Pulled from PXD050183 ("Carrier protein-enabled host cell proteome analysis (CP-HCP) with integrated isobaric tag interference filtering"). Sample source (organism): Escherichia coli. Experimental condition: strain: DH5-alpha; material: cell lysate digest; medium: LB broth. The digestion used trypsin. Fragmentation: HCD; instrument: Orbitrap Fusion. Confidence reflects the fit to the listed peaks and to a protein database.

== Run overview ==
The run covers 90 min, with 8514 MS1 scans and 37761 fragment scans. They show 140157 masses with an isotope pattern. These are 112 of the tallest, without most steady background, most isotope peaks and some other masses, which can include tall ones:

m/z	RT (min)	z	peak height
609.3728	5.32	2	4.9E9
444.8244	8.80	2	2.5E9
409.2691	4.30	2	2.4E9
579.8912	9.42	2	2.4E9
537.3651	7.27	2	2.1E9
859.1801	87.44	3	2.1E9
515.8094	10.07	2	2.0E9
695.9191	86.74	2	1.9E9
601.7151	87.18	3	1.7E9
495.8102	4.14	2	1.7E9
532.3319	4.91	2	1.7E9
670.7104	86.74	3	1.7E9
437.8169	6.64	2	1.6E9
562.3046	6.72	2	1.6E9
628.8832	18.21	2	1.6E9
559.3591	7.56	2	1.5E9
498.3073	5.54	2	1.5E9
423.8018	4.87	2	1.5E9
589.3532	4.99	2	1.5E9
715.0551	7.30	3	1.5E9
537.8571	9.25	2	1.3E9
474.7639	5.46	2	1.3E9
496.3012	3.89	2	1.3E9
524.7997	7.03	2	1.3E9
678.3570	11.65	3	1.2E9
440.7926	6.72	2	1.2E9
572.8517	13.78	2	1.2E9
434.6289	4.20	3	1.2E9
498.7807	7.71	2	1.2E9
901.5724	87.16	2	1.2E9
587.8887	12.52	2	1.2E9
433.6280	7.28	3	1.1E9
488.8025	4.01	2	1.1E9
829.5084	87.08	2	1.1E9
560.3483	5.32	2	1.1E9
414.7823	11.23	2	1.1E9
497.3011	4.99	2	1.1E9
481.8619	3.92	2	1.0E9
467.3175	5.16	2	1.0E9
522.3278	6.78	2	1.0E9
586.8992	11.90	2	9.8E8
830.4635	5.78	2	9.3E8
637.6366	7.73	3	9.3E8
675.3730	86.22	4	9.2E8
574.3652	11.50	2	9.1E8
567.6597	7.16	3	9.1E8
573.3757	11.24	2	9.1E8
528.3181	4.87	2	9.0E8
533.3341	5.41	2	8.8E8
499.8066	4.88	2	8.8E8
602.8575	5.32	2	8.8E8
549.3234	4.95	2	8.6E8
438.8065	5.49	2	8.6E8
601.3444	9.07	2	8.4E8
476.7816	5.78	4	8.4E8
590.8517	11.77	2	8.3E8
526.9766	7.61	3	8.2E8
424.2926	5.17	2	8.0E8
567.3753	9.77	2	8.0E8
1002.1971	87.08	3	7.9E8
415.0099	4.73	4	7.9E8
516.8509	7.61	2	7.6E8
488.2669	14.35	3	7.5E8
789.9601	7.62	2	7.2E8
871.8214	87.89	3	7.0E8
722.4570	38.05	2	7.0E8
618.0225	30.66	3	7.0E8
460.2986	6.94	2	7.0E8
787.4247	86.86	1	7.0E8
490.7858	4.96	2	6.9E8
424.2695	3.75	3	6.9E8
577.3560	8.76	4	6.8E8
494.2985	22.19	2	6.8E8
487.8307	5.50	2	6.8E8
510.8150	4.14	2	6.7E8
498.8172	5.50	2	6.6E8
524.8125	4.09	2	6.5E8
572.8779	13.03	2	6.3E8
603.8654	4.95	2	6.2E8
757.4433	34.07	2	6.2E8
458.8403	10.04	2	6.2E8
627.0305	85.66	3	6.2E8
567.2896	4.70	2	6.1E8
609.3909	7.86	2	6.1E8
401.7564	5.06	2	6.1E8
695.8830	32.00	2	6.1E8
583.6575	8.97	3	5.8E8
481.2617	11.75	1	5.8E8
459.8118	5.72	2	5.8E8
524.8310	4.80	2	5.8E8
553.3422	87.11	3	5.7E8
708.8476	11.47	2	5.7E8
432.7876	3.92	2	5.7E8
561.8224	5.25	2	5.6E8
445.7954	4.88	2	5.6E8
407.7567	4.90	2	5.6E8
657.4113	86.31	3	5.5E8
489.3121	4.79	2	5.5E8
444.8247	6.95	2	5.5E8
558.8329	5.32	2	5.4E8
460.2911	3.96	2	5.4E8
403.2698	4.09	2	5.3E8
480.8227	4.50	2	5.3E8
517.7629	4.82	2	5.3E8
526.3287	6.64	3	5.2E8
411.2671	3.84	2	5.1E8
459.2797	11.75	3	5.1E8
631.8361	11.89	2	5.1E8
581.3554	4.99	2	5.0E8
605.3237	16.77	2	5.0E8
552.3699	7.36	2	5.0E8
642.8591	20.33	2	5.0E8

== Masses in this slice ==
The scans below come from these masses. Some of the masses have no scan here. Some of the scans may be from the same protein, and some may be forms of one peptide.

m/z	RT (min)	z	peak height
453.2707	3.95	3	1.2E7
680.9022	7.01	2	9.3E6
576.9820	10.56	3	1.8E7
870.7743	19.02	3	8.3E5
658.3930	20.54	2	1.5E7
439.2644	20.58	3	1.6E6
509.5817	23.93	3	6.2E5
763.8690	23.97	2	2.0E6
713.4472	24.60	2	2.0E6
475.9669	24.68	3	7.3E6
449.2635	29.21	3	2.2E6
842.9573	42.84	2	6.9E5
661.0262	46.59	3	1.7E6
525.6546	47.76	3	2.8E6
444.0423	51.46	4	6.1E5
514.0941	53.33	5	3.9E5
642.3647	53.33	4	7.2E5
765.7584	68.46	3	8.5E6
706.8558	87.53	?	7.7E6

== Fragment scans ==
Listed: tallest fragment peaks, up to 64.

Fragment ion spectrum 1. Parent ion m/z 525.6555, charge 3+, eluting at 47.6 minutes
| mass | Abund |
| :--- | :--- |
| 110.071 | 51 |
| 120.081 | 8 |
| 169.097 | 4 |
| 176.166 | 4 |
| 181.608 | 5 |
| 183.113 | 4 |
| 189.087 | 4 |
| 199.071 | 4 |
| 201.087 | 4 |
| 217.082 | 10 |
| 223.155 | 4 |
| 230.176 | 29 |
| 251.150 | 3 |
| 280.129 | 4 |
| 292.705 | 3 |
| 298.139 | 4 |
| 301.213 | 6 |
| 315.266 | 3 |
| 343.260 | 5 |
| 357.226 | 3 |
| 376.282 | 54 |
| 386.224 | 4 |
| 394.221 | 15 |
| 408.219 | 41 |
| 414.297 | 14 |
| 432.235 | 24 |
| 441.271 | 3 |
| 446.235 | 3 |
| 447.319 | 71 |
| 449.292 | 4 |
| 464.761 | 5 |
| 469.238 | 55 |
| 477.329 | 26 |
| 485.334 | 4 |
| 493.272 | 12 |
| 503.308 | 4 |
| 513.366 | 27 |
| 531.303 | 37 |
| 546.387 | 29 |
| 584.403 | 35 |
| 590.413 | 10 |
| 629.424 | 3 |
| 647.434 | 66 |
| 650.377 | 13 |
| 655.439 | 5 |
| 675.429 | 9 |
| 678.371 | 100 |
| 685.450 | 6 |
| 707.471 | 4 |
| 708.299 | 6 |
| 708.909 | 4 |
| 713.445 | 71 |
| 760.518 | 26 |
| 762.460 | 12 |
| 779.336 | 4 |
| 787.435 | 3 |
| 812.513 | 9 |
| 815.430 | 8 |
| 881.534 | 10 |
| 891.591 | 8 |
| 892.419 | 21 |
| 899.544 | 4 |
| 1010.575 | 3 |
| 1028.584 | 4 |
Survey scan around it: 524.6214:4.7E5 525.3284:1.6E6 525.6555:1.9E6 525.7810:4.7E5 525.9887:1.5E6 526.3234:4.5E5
Ions assigned: 110.071: immonium H; 120.081: immonium F; 223.155: internal-HL-CO; 251.150: internal-HL; 376.282: y1; 408.219: b5++; 432.235: b2; 449.292: y6++; 464.761: b6++; 477.329: y2; 493.272: b7++; 503.308: a3; 531.303: b3; 590.413: y3; 629.424: y4-H2O; 647.434: y4; 650.377: a4; 678.371: b4; 760.518: y5; 787.435: a5; 815.430: b5
Suggested sequence: (+229.16)-SDVFHLGLTK(+229.16)
ID confidence: 99%
Other contenders: -
Protein: Uridine phosphorylase (udp, P12758)

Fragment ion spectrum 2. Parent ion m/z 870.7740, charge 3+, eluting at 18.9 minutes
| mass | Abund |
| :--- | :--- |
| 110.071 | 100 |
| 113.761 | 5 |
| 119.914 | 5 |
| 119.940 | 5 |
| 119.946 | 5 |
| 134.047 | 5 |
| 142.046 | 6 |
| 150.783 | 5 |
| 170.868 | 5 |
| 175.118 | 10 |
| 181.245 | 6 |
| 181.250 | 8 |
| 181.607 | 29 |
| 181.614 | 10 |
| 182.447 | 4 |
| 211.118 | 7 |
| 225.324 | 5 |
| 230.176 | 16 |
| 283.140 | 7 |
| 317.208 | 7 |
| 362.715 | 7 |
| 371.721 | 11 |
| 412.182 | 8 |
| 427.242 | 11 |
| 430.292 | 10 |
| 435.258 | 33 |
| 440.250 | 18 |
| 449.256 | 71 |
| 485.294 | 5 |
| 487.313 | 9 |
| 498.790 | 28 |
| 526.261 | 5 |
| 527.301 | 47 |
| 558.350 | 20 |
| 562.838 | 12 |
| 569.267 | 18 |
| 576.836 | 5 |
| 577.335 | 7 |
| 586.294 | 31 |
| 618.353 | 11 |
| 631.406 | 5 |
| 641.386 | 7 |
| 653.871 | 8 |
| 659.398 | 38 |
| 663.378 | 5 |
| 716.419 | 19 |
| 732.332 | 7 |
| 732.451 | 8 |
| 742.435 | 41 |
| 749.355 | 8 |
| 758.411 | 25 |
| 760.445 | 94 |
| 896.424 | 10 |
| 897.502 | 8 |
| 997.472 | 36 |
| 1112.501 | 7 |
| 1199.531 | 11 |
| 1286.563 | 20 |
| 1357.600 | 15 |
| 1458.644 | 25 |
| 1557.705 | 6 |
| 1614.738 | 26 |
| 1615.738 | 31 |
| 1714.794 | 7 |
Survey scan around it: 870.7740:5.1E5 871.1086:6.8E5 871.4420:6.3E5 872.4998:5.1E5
Ions assigned: 110.071: immonium H; 175.118: y1; 283.140: internal-PGQ; 317.208: b1; 412.182: internal-PGQE; 430.292: b2; 440.250: b7-H2O++; 449.256: b7++; 487.313: b3; 498.790: b8++; 527.301: b9++; 558.350: b4; 569.267: y5-NH3; 576.836: b10++; 577.335: b10++ iso1; 586.294: y5; 618.353: b11-H2O++; 641.386: b5-H2O; 653.871: b12-H2O++; 659.398: b5; 732.332: y6-NH3; 742.435: b6-H2O; 749.355: y6; 760.445: b6; 896.424: y7; 897.502: b7; 997.472: y8; 1112.501: y9; 1199.531: y10; 1286.563: y11; 1357.600: y12; 1458.644: y13; 1557.705: y14; 1614.738: y15; 1615.738: y15 iso1
Suggested sequence: (+229.16)-SIGATTHVGVTASSDTFYPGQER
ID confidence: 99%
Other contenders: -
Protein: Uridine phosphorylase (udp, P12758)

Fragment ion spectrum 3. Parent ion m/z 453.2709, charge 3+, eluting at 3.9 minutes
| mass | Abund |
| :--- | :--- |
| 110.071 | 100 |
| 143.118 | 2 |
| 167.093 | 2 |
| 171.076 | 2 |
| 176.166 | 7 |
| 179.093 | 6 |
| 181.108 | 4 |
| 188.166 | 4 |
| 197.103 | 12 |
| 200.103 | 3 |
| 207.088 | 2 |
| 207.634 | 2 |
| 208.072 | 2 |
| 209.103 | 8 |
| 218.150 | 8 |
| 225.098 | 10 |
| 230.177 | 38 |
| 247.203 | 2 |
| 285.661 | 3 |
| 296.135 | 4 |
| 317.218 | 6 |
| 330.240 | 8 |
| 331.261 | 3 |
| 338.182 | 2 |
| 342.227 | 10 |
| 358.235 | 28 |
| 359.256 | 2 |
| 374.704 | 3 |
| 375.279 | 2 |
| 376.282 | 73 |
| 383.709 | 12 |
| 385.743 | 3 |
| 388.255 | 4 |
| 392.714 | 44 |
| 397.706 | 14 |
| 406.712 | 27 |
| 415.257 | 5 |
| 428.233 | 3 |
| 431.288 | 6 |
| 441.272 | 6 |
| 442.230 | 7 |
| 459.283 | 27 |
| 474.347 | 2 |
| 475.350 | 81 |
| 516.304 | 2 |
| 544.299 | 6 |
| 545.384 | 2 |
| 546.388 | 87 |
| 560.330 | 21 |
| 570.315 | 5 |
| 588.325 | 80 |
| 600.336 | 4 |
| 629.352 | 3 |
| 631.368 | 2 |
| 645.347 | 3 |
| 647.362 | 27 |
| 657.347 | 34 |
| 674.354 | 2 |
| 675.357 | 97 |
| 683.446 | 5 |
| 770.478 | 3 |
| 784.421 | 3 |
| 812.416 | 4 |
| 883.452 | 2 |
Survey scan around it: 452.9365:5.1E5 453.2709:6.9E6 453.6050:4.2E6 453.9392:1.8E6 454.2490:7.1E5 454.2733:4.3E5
Ions assigned: 110.071: immonium H; 181.108: internal-HA-CO; 197.103: internal-SH-CO; 207.088: internal-SH-H2O; 209.103: internal-HA; 225.098: internal-SH; 296.135: internal-SHA; 330.240: a1; 342.227: y4++; 358.235: b1; 359.256: y1-NH3; 376.282: y1; 385.743: y5++; 397.706: b5-H2O++; 406.712: b5++; 431.288: a2; 441.272: b2-H2O; 442.230: b6++; 459.283: b2; 475.350: y2; 546.388: y3; 560.330: a3; 570.315: b3-H2O; 588.325: b3; 647.362: a4; 657.347: b4-H2O; 675.357: b4; 683.446: y4; 770.478: y5; 784.421: a5; 812.416: b5; 883.452: b6
Suggested sequence: (+229.16)-QTESHAVK(+229.16)
ID confidence: 99%
Other contenders: -
Protein: Uridine phosphorylase (udp, P12758)

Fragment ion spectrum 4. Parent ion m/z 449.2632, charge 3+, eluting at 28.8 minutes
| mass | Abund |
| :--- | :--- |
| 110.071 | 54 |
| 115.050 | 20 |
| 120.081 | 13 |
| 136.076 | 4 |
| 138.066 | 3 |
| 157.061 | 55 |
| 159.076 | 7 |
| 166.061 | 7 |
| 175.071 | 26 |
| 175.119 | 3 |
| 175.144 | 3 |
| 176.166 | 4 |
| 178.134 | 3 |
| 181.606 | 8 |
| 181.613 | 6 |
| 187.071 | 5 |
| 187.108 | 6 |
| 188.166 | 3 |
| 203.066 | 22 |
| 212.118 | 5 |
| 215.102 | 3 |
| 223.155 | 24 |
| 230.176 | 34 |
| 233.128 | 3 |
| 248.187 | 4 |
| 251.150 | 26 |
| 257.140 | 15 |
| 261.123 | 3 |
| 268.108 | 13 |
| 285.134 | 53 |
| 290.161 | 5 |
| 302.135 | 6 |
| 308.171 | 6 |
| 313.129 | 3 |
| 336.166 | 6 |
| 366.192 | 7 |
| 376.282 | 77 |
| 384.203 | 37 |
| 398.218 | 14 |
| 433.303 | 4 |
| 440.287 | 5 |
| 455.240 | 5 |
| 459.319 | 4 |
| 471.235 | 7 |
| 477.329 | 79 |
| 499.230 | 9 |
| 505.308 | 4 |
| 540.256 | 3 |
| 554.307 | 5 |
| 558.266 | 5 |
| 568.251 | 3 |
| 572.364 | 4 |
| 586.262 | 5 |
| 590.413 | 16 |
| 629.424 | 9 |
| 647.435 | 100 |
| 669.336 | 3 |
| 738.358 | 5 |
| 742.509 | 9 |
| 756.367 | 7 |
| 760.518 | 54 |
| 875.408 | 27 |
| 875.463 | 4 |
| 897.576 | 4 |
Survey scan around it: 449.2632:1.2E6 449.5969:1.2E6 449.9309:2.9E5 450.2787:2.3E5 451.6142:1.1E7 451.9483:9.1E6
Compared with scan 1, the neutral mass is about 229.18 Da lighter. Shared peaks include scan 1's y1, y2, y3, y4 and y5. Shifted by that mass: scan 1's b3 to 302.135, b5 to 586.262.
Ions assigned: 110.071: immonium H; 120.081: immonium F; 175.071: a2; 187.108: internal-DV-CO; 203.066: b2; 215.102: internal-DV; 223.155: internal-HL-CO; 251.150: internal-HL; 257.140: internal-FH-CO; 285.134: internal-FH; 302.135: b3; 308.171: internal-HLG; 376.282: y1; 384.203: internal-VFH; 398.218: internal-FHL; 440.287: y6-H2O++; 459.319: y2-H2O; 477.329: y2; 499.230: internal-DVFH; 568.251: b5-H2O; 572.364: y8++; 586.262: b5; 590.413: y3; 629.424: y4-H2O; 647.435: y4; 738.358: b7-H2O; 742.509: y5-H2O; 756.367: b7; 760.518: y5; 897.576: y6
Suggested sequence: SDVFHLGLTK(+229.16)
ID confidence: 99%
Other contenders: -
Protein: Uridine phosphorylase (udp, P12758)

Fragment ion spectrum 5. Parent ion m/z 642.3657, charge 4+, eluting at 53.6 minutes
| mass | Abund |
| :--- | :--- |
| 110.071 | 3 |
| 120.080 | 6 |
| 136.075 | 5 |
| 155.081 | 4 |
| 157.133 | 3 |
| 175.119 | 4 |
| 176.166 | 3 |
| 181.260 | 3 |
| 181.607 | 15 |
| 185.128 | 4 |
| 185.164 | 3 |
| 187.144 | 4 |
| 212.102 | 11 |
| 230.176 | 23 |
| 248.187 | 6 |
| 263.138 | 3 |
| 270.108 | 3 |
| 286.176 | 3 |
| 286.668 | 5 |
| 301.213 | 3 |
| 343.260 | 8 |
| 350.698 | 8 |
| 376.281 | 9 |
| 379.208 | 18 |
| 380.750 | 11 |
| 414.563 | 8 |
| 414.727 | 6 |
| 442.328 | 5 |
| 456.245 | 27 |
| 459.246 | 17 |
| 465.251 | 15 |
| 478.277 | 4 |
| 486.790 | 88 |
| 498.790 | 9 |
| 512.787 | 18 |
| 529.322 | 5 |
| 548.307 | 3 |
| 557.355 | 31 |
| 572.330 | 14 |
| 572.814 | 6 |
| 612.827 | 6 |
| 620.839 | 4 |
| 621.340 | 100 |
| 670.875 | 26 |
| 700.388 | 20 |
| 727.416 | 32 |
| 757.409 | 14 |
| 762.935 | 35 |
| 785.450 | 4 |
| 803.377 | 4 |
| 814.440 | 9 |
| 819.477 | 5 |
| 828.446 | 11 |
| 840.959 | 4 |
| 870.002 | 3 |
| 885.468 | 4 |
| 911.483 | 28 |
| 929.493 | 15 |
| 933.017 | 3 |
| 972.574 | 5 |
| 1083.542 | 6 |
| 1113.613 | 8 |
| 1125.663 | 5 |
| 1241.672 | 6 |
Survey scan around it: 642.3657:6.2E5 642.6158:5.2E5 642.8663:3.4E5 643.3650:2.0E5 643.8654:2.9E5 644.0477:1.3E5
Ions assigned: 155.081: internal-PG; 157.133: internal-LA-CO; 185.128: internal-LA; 270.108: internal-PGD; 286.176: internal-ATL; 376.281: y1; 380.750: y4++; 414.563: y9+++; 459.246: b2; 478.277: y6-NH3++; 486.790: y6++; 572.330: b3; 572.814: y8++; 612.827: y9-NH3++; 621.340: y9++; 670.875: y10++; 700.388: b4; 727.416: y11++; 757.409: b5; 762.935: y12++; 819.477: y13++; 828.446: b6; 870.002: y14++; 911.483: b7-H2O; 929.493: b7; 972.574: y6; 1113.613: b9; 1241.672: y9
Suggested sequence: (+229.16)-NDLQGATLAIVPGDPDRVEK(+229.16)
ID confidence: 99%
Other contenders: -
Protein: Uridine phosphorylase (udp, P12758)

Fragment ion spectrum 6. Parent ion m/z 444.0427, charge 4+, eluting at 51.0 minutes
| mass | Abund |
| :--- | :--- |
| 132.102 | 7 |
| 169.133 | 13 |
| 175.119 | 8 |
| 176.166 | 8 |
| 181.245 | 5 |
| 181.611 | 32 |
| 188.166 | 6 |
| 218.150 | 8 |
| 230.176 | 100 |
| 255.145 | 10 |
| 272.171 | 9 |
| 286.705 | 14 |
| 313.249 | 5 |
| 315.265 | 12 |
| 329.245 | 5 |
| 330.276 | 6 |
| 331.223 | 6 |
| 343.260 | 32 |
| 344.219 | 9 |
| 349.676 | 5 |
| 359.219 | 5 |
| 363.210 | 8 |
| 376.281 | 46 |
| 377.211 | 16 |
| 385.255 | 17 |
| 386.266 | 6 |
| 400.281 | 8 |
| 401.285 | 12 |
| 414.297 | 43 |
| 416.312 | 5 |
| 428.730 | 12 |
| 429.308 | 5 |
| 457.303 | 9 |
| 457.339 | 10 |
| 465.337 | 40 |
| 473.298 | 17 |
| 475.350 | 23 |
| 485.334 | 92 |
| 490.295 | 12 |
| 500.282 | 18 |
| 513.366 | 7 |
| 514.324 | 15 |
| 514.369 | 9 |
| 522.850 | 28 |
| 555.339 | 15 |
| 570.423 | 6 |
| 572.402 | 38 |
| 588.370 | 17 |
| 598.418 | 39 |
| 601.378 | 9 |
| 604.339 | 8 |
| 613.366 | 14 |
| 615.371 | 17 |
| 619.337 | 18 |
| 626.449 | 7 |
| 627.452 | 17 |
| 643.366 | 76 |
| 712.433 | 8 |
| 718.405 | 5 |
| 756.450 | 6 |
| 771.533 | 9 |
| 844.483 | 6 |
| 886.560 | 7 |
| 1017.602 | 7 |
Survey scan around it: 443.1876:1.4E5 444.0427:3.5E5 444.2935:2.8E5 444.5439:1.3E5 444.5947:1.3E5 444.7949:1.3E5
Ions assigned: 286.705: y3++; 315.265: a1; 343.260: b1; 376.281: y1; 414.297: b2; 457.339: a3; 465.337: y4++; 473.298: internal-DK(+229.16); 475.350: y2; 485.334: b3; 522.850: y5++; 570.423: a4; 572.402: y3; 588.370: y6++; 598.418: b4; 601.378: b7++; 604.339: internal-MDK(+229.16); 844.483: b6
Suggested sequence: (+229.16)-IAALMDK(+229.16)PVK(+229.16)
ID confidence: 99%
Other contenders: -
Protein: Uridine phosphorylase (udp, P12758)

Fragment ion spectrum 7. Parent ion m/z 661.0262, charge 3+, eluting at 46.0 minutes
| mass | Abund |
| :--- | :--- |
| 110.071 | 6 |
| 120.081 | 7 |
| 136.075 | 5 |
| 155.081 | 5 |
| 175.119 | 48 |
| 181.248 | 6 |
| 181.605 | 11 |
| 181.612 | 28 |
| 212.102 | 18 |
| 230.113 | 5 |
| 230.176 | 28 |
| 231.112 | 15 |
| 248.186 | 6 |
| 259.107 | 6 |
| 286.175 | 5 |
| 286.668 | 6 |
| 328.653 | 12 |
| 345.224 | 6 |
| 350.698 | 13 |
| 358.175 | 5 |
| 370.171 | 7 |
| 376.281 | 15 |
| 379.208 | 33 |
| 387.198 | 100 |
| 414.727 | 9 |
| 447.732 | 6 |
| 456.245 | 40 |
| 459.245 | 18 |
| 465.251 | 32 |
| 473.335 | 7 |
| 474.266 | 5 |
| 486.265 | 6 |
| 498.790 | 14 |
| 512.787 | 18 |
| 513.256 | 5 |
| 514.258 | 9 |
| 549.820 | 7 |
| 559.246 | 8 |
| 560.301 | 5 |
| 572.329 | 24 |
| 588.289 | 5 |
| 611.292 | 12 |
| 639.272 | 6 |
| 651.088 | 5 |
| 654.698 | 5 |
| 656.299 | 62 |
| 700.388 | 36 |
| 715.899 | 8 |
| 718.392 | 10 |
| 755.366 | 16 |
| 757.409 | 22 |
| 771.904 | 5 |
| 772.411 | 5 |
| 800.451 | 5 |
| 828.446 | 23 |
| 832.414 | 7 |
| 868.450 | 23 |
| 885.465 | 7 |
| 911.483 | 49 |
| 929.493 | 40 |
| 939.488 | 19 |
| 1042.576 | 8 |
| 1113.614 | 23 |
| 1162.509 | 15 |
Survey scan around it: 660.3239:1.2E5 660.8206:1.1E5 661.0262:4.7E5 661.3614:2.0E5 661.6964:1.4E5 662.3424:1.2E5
Relative to scan 5, this peptide measures about 585.38 Da lighter. Recurring here: scan 5's b2, b3, b4, b5, b6, b7 and b9. Moved by the same mass, divided by the ion's charge: scan 5's y6 to 387.198 (y3 here), y9 to 656.299 (y6 here), y9++ to 328.653 (y6++ here).
Ions assigned: 155.081: internal-PG; 175.119: y1; 212.102: internal-GAT-H2O; 230.113: internal-GAT; 286.175: internal-ATL; 328.653: y6++; 370.171: y3-NH3; 387.198: y3; 459.245: b2; 559.246: y5; 572.329: b3; 639.272: y6-NH3; 656.299: y6; 700.388: b4; 755.366: y7; 757.409: b5; 800.451: a6; 828.446: b6; 868.450: y8; 911.483: b7-H2O; 929.493: b7; 939.488: y9; 1042.576: b8; 1113.614: b9
Suggested sequence: (+229.16)-NDLQGATLAIVPGDPDR
ID confidence: 99%
Other contenders: -
Protein: Uridine phosphorylase (udp, P12758)

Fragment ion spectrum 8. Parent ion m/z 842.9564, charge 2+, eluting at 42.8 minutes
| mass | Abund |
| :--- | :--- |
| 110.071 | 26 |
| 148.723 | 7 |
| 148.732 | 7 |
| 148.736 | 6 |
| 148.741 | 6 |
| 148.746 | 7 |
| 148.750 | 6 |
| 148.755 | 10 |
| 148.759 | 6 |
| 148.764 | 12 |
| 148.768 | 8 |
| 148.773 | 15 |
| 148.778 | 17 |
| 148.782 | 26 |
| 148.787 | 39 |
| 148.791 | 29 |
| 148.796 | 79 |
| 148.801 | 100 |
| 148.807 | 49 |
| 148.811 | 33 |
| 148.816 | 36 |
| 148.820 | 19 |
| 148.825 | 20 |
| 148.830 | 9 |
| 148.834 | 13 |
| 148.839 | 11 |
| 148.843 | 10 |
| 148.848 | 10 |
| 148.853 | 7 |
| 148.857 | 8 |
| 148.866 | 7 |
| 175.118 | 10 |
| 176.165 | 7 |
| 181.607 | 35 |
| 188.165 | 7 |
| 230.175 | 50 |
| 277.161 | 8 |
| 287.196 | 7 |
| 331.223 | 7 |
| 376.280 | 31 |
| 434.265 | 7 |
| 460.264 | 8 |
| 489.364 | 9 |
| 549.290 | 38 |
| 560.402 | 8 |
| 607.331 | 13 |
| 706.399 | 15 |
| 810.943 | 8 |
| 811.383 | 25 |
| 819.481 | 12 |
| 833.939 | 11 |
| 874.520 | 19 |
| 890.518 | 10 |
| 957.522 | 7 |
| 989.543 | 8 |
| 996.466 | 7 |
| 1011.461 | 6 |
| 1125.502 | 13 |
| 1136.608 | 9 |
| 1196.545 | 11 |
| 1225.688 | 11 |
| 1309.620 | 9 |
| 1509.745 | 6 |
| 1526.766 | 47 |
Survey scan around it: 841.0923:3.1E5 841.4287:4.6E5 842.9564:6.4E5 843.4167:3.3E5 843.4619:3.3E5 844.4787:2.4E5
Ions assigned: 287.196: b1; 376.280: y1; 434.265: b2; 489.364: y2; 549.290: b3; 560.402: y3; 811.383: b5; 833.939: precursor-H2O++; 874.520: y6; 989.543: y7; 996.466: b7; 1125.502: b8; 1136.608: y8; 1196.545: b9; 1309.620: b10
Suggested sequence: (+229.16)-GFDFDGQEALK(+229.16)
ID confidence: 99%
Other contenders: -
Protein: Molybdopterin-synthase adenylyltransferase (moeB, P12282)

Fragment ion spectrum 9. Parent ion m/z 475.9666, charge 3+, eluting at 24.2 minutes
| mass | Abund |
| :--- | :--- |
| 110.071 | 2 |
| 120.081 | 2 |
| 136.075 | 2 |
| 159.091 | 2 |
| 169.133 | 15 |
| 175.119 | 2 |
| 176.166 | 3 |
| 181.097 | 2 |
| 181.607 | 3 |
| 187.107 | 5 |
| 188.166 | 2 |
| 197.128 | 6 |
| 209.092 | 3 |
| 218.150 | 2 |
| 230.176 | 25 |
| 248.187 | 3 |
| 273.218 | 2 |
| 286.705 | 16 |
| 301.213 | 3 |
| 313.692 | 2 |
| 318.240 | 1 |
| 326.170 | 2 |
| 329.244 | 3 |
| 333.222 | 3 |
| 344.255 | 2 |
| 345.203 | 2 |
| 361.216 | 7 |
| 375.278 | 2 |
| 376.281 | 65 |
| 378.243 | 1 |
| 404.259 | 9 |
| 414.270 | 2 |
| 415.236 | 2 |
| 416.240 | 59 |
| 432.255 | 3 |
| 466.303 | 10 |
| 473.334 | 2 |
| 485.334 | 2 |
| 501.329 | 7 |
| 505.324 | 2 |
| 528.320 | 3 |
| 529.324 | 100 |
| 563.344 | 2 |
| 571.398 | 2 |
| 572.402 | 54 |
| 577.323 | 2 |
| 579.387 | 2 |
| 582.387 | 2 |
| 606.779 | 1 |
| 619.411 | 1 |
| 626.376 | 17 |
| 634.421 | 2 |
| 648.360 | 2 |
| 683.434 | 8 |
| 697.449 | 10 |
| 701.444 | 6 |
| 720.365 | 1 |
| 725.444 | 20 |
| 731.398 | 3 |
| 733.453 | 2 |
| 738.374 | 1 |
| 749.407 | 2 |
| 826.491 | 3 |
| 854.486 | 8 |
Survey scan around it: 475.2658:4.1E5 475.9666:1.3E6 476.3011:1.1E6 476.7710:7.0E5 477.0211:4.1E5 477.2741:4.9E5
Ions assigned: 169.133: internal-PV-CO; 197.128: internal-PV; 273.218: a1; 286.705: y3++; 301.213: b1; 376.281: y1; 416.240: b2; 501.329: a3; 529.324: b3; 563.344: y8++; 572.402: y3; 626.376: b4; 683.434: y4-H2O; 697.449: a5; 701.444: y4; 725.444: b5; 826.491: a6; 854.486: b6
Suggested sequence: (+229.16)-ADLPVEPVK(+229.16)
ID confidence: 99%
Other contenders: -
Protein: 3-mercaptopyruvate sulfurtransferase (sseA, P31142)

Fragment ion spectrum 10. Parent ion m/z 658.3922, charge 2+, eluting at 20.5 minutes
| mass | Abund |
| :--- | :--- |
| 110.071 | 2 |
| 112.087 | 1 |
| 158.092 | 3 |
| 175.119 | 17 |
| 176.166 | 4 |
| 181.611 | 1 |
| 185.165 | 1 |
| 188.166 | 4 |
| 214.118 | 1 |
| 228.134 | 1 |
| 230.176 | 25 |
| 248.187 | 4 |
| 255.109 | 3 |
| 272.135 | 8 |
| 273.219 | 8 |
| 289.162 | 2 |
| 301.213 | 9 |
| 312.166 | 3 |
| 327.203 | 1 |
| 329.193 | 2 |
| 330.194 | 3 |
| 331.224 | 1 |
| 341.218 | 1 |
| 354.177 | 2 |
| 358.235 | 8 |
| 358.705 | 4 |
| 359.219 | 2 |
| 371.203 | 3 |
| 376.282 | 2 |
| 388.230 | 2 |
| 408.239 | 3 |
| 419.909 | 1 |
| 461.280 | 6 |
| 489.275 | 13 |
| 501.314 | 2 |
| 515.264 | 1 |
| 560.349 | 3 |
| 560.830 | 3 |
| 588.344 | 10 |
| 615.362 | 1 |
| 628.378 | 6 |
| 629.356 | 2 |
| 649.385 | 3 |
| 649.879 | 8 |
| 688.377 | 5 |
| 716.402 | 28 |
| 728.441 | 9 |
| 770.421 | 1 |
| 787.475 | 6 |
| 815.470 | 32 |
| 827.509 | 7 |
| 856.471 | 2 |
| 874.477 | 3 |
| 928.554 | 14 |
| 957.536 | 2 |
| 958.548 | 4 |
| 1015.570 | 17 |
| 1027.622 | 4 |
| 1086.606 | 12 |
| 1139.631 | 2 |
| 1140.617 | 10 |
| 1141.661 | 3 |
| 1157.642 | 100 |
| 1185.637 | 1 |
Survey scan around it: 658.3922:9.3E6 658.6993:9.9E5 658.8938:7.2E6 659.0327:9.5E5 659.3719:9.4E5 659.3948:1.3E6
Ions assigned: 112.087: immonium R-NH3; 158.092: y1-NH3; 175.119: y1; 214.118: internal-VN; 228.134: internal-VAG; 272.135: y2-NH3; 289.162: y2; 327.203: internal-IVN; 341.218: internal-AGVI; 358.235: b2; 371.203: y3-NH3; 388.230: y3; 461.280: a3; 489.275: b3; 501.314: y4; 588.344: b4; 649.385: precursor-H2O++; 649.879: precursor-NH3++; 716.402: b6; 728.441: y7; 787.475: a7; 815.470: b7; 827.509: y8; 928.554: b8; 958.548: y9; 1015.570: y10; 1027.622: b9; 1141.661: b10
Suggested sequence: (+229.16)-AGMVAGVIVNR
ID confidence: 99%
Other contenders: -
Protein: Uridine phosphorylase (udp, P12758)

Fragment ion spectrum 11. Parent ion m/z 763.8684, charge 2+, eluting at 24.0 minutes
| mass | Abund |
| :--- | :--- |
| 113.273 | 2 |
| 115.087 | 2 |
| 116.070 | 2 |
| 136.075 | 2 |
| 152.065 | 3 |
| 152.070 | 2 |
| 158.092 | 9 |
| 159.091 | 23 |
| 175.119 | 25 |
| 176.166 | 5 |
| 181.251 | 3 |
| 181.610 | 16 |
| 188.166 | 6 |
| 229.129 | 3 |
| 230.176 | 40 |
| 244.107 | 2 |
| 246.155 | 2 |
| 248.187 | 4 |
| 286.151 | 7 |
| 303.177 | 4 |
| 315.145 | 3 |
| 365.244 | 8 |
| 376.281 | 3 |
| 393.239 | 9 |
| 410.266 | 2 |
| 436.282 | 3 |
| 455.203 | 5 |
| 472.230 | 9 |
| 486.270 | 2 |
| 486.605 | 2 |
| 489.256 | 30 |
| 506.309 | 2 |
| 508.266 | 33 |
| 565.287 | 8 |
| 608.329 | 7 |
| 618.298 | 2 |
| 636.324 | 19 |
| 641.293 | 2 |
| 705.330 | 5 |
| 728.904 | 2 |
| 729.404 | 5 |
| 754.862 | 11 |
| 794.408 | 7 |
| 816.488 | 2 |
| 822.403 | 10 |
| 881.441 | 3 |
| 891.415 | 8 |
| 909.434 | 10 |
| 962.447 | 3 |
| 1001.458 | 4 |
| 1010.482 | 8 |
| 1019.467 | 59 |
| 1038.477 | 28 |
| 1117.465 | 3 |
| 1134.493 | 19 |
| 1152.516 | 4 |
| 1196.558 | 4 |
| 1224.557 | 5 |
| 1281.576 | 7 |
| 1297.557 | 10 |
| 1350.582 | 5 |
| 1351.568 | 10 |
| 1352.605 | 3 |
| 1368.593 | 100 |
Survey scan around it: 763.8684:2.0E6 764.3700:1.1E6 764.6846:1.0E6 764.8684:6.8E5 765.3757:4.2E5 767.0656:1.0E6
Ions assigned: 136.075: immonium Y; 158.092: y1-NH3; 159.091: immonium W; 175.119: y1; 229.129: y2-NH3; 244.107: internal-WG; 246.155: y2; 286.151: y3-NH3; 303.177: y3; 315.145: internal-GAW; 365.244: a1; 393.239: b1; 472.230: y4-NH3; 489.256: y4; 508.266: b2; 565.287: b3; 618.298: y5; 636.324: b4; 705.330: y6; 754.862: precursor-H2O++; 794.408: a5; 822.403: b5; 881.441: a6; 891.415: y7; 909.434: b6; 962.447: y8; 1001.458: y9-H2O; 1010.482: a7; 1019.467: y9; 1038.477: b7; 1117.465: y10-NH3; 1134.493: y10; 1196.558: a8; 1224.557: b8; 1281.576: b9; 1352.605: b10
Suggested sequence: (+229.16)-YDGAWSEWGAR
ID confidence: 99%
Other contenders: -
Protein: 3-mercaptopyruvate sulfurtransferase (sseA, P31142)

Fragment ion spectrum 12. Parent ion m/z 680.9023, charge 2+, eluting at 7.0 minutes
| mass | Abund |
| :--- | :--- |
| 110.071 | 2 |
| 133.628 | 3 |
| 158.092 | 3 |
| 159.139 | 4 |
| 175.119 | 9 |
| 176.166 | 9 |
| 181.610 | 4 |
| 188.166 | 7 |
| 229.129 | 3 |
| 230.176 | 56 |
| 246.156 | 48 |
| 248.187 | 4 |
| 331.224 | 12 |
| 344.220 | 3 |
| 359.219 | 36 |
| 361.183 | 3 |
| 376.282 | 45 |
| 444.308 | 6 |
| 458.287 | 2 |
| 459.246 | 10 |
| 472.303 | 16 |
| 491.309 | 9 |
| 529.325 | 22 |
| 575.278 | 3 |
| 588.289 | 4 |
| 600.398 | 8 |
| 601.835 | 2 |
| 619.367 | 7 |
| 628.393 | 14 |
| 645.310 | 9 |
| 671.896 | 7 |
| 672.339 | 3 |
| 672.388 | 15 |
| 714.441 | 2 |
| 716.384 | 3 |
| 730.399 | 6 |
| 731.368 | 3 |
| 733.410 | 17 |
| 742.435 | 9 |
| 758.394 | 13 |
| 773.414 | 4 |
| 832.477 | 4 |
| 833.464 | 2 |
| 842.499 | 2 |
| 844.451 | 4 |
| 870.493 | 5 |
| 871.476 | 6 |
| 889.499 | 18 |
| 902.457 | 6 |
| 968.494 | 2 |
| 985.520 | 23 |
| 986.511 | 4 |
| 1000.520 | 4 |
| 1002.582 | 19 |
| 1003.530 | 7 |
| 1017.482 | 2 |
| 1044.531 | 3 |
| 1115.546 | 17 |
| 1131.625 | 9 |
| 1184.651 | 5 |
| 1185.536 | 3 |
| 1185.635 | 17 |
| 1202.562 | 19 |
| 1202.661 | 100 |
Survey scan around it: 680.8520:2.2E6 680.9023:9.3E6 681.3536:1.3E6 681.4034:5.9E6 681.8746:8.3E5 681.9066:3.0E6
Ions assigned: 331.224: a1; 359.219: b1; 376.282: y1; 444.308: a2; 472.303: b2; 491.309: y2; 529.325: b3; 600.398: a4; 619.367: y3; 628.393: b4; 671.896: precursor-H2O++; 672.388: precursor-NH3++; 714.441: a5; 716.384: y4-NH3; 733.410: y4; 742.435: b5; 832.477: y5; 842.499: a6; 870.493: b6; 871.476: y6-H2O; 889.499: y6; 968.494: b7-NH3; 985.520: b7; 1002.582: y7
Suggested sequence: (+229.16)-ELGVNQDK(+229.16)
ID confidence: 99%
Other contenders: -
Protein: 3-mercaptopyruvate sulfurtransferase (sseA, P31142)

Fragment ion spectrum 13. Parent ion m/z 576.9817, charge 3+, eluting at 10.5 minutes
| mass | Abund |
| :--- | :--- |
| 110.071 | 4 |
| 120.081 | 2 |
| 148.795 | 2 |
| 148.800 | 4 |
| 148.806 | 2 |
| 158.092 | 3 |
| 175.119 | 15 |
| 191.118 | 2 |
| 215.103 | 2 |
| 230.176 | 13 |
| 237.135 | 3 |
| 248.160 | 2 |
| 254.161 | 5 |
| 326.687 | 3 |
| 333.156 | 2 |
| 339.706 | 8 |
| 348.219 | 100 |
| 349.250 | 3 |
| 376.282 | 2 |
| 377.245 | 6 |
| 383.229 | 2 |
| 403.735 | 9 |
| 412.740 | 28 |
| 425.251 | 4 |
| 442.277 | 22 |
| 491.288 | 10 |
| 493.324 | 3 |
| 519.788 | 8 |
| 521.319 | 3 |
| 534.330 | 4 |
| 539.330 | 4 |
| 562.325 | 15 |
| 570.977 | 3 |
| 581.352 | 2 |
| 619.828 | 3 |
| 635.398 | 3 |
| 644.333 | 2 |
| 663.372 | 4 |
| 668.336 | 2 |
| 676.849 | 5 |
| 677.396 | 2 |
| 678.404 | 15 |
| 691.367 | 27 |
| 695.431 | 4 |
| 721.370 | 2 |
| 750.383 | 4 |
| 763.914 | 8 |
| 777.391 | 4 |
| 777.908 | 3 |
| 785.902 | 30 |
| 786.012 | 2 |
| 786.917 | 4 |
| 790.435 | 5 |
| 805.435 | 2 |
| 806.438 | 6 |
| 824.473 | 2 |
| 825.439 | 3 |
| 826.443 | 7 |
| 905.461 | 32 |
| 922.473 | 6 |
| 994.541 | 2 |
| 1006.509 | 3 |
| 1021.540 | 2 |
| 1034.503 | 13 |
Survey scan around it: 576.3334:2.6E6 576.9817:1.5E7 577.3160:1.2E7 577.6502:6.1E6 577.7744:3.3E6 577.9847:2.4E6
Ions assigned: 120.081: immonium F; 158.092: y1-NH3; 175.119: y1; 215.103: internal-VD; 254.161: internal-PR; 339.706: y6-NH3++; 348.219: y6++; 403.735: y7-H2O++; 412.740: y7++; 425.251: y4-NH3; 442.277: y4; 491.288: b2; 519.788: y9++; 521.319: internal-PRPGL; 534.330: a3; 562.325: b3; 570.977: precursor-H2O+++; 581.352: y5-NH3; 619.828: y11++; 644.333: b9++; 668.336: y12-NH3++; 676.849: y12++; 678.404: y6-NH3; 691.367: b4; 695.431: y6; 721.370: b11++; 777.908: b12++; 790.435: b5; 824.473: y7; 905.461: b6; 922.473: y8-NH3; 1006.509: a7; 1021.540: y9-NH3; 1034.503: b7
Suggested sequence: (+229.16)-FNAEVDEPRPGLR
ID confidence: 99%
Other contenders: -
Protein: 3-mercaptopyruvate sulfurtransferase (sseA, P31142)

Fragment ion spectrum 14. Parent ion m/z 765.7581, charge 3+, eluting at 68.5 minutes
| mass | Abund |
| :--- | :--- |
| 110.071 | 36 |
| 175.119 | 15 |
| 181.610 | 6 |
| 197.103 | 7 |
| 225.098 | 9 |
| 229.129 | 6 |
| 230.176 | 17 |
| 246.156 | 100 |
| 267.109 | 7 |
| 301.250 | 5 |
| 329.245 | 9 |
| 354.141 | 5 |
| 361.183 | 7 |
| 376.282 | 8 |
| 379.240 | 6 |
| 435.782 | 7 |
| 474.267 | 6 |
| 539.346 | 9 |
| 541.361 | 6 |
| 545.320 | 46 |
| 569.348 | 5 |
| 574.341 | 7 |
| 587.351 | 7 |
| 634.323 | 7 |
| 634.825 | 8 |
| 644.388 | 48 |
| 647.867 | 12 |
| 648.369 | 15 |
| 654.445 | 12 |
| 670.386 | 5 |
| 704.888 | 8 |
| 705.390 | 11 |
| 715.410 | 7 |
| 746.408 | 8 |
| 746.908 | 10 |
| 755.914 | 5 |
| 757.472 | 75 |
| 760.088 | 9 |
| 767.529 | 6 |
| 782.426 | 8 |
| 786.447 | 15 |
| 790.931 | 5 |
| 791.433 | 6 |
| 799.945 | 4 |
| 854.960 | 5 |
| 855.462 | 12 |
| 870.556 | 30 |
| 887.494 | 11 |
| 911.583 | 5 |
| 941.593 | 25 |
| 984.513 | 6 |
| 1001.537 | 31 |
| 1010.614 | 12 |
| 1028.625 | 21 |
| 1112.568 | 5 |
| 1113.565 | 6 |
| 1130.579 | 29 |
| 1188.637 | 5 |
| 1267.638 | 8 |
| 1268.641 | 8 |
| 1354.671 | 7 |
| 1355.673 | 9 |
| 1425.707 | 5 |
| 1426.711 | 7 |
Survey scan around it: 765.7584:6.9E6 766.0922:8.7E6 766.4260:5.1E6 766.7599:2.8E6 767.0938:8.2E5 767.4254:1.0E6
Ions assigned: 110.071: immonium H; 175.119: y1; 197.103: internal-SH-CO; 225.098: internal-SH; 229.129: y2-NH3; 246.156: y2; 267.109: internal-HE; 354.141: internal-SHE; 361.183: y3; 474.267: y4; 574.341: b9-H2O++; 587.351: y5; 634.323: y11++; 634.825: y11++ iso1; 644.388: b4; 647.867: b10++; 648.369: b10++ iso1; 704.888: b11++; 705.390: b11++ iso1; 715.410: y6; 746.408: b12-H2O++; 746.908: b12-H2O++ iso1; 757.472: b5; 786.447: y7; 790.931: b13++; 791.433: b13++ iso1; 854.960: b14++; 870.556: b6; 887.494: y8; 941.593: b7; 984.513: y9-NH3; 1001.537: y9; 1010.614: b8-H2O; 1028.625: b8; 1112.568: y10-H2O; 1113.565: y10-H2O iso1; 1130.579: y10; 1267.638: y11; 1268.641: y11 iso1; 1354.671: y12; 1355.673: y12 iso1; 1425.707: y13; 1426.711: y13 iso1
Suggested sequence: (+229.16)-VTDVLLASHENTAQIIDAR
ID confidence: 99%
Other contenders: -
Protein: 3-mercaptopyruvate sulfurtransferase (sseA, P31142)

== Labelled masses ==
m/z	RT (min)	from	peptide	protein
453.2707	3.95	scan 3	(+229.16)-QTESHAVK(+229.16)	udp
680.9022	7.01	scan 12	(+229.16)-ELGVNQDK(+229.16)	sseA
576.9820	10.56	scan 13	(+229.16)-FNAEVDEPRPGLR	sseA
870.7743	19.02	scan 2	(+229.16)-SIGATTHVGVTASSDTFYPGQER	udp
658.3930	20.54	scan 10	(+229.16)-AGMVAGVIVNR	udp
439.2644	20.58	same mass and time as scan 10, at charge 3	(+229.16)-AGMVAGVIVNR	udp
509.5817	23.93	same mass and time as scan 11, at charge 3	(+229.16)-YDGAWSEWGAR	sseA
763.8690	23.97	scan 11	(+229.16)-YDGAWSEWGAR	sseA
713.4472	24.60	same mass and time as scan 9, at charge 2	(+229.16)-ADLPVEPVK(+229.16)	sseA
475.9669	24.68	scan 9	(+229.16)-ADLPVEPVK(+229.16)	sseA
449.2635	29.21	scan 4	SDVFHLGLTK(+229.16)	udp
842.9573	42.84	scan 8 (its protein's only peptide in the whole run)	(+229.16)-GFDFDGQEALK(+229.16)	moeB (rests on one peptide)
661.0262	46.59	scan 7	(+229.16)-NDLQGATLAIVPGDPDR	udp
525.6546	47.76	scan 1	(+229.16)-SDVFHLGLTK(+229.16)	udp
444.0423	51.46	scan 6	(+229.16)-IAALMDK(+229.16)PVK(+229.16)	udp
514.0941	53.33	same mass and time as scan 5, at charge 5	(+229.16)-NDLQGATLAIVPGDPDRVEK(+229.16)	udp
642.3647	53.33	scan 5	(+229.16)-NDLQGATLAIVPGDPDRVEK(+229.16)	udp
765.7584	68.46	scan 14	(+229.16)-VTDVLLASHENTAQIIDAR	sseA
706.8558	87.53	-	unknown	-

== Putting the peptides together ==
- Scans 1, 2, 3, 4, 5, 6, 7 and 10: 7 peptides of Uridine phosphorylase (udp, P12758). These scans cover residues 4-43, 146-168, 213-223 and 236-243 of its 253 residues.
- Scans 9, 11, 12, 13 and 14: 5 peptides of 3-mercaptopyruvate sulfurtransferase (sseA, P31142). These scans cover residues 81-88, 157-175, 180-192 and 262-281 of its 281 residues.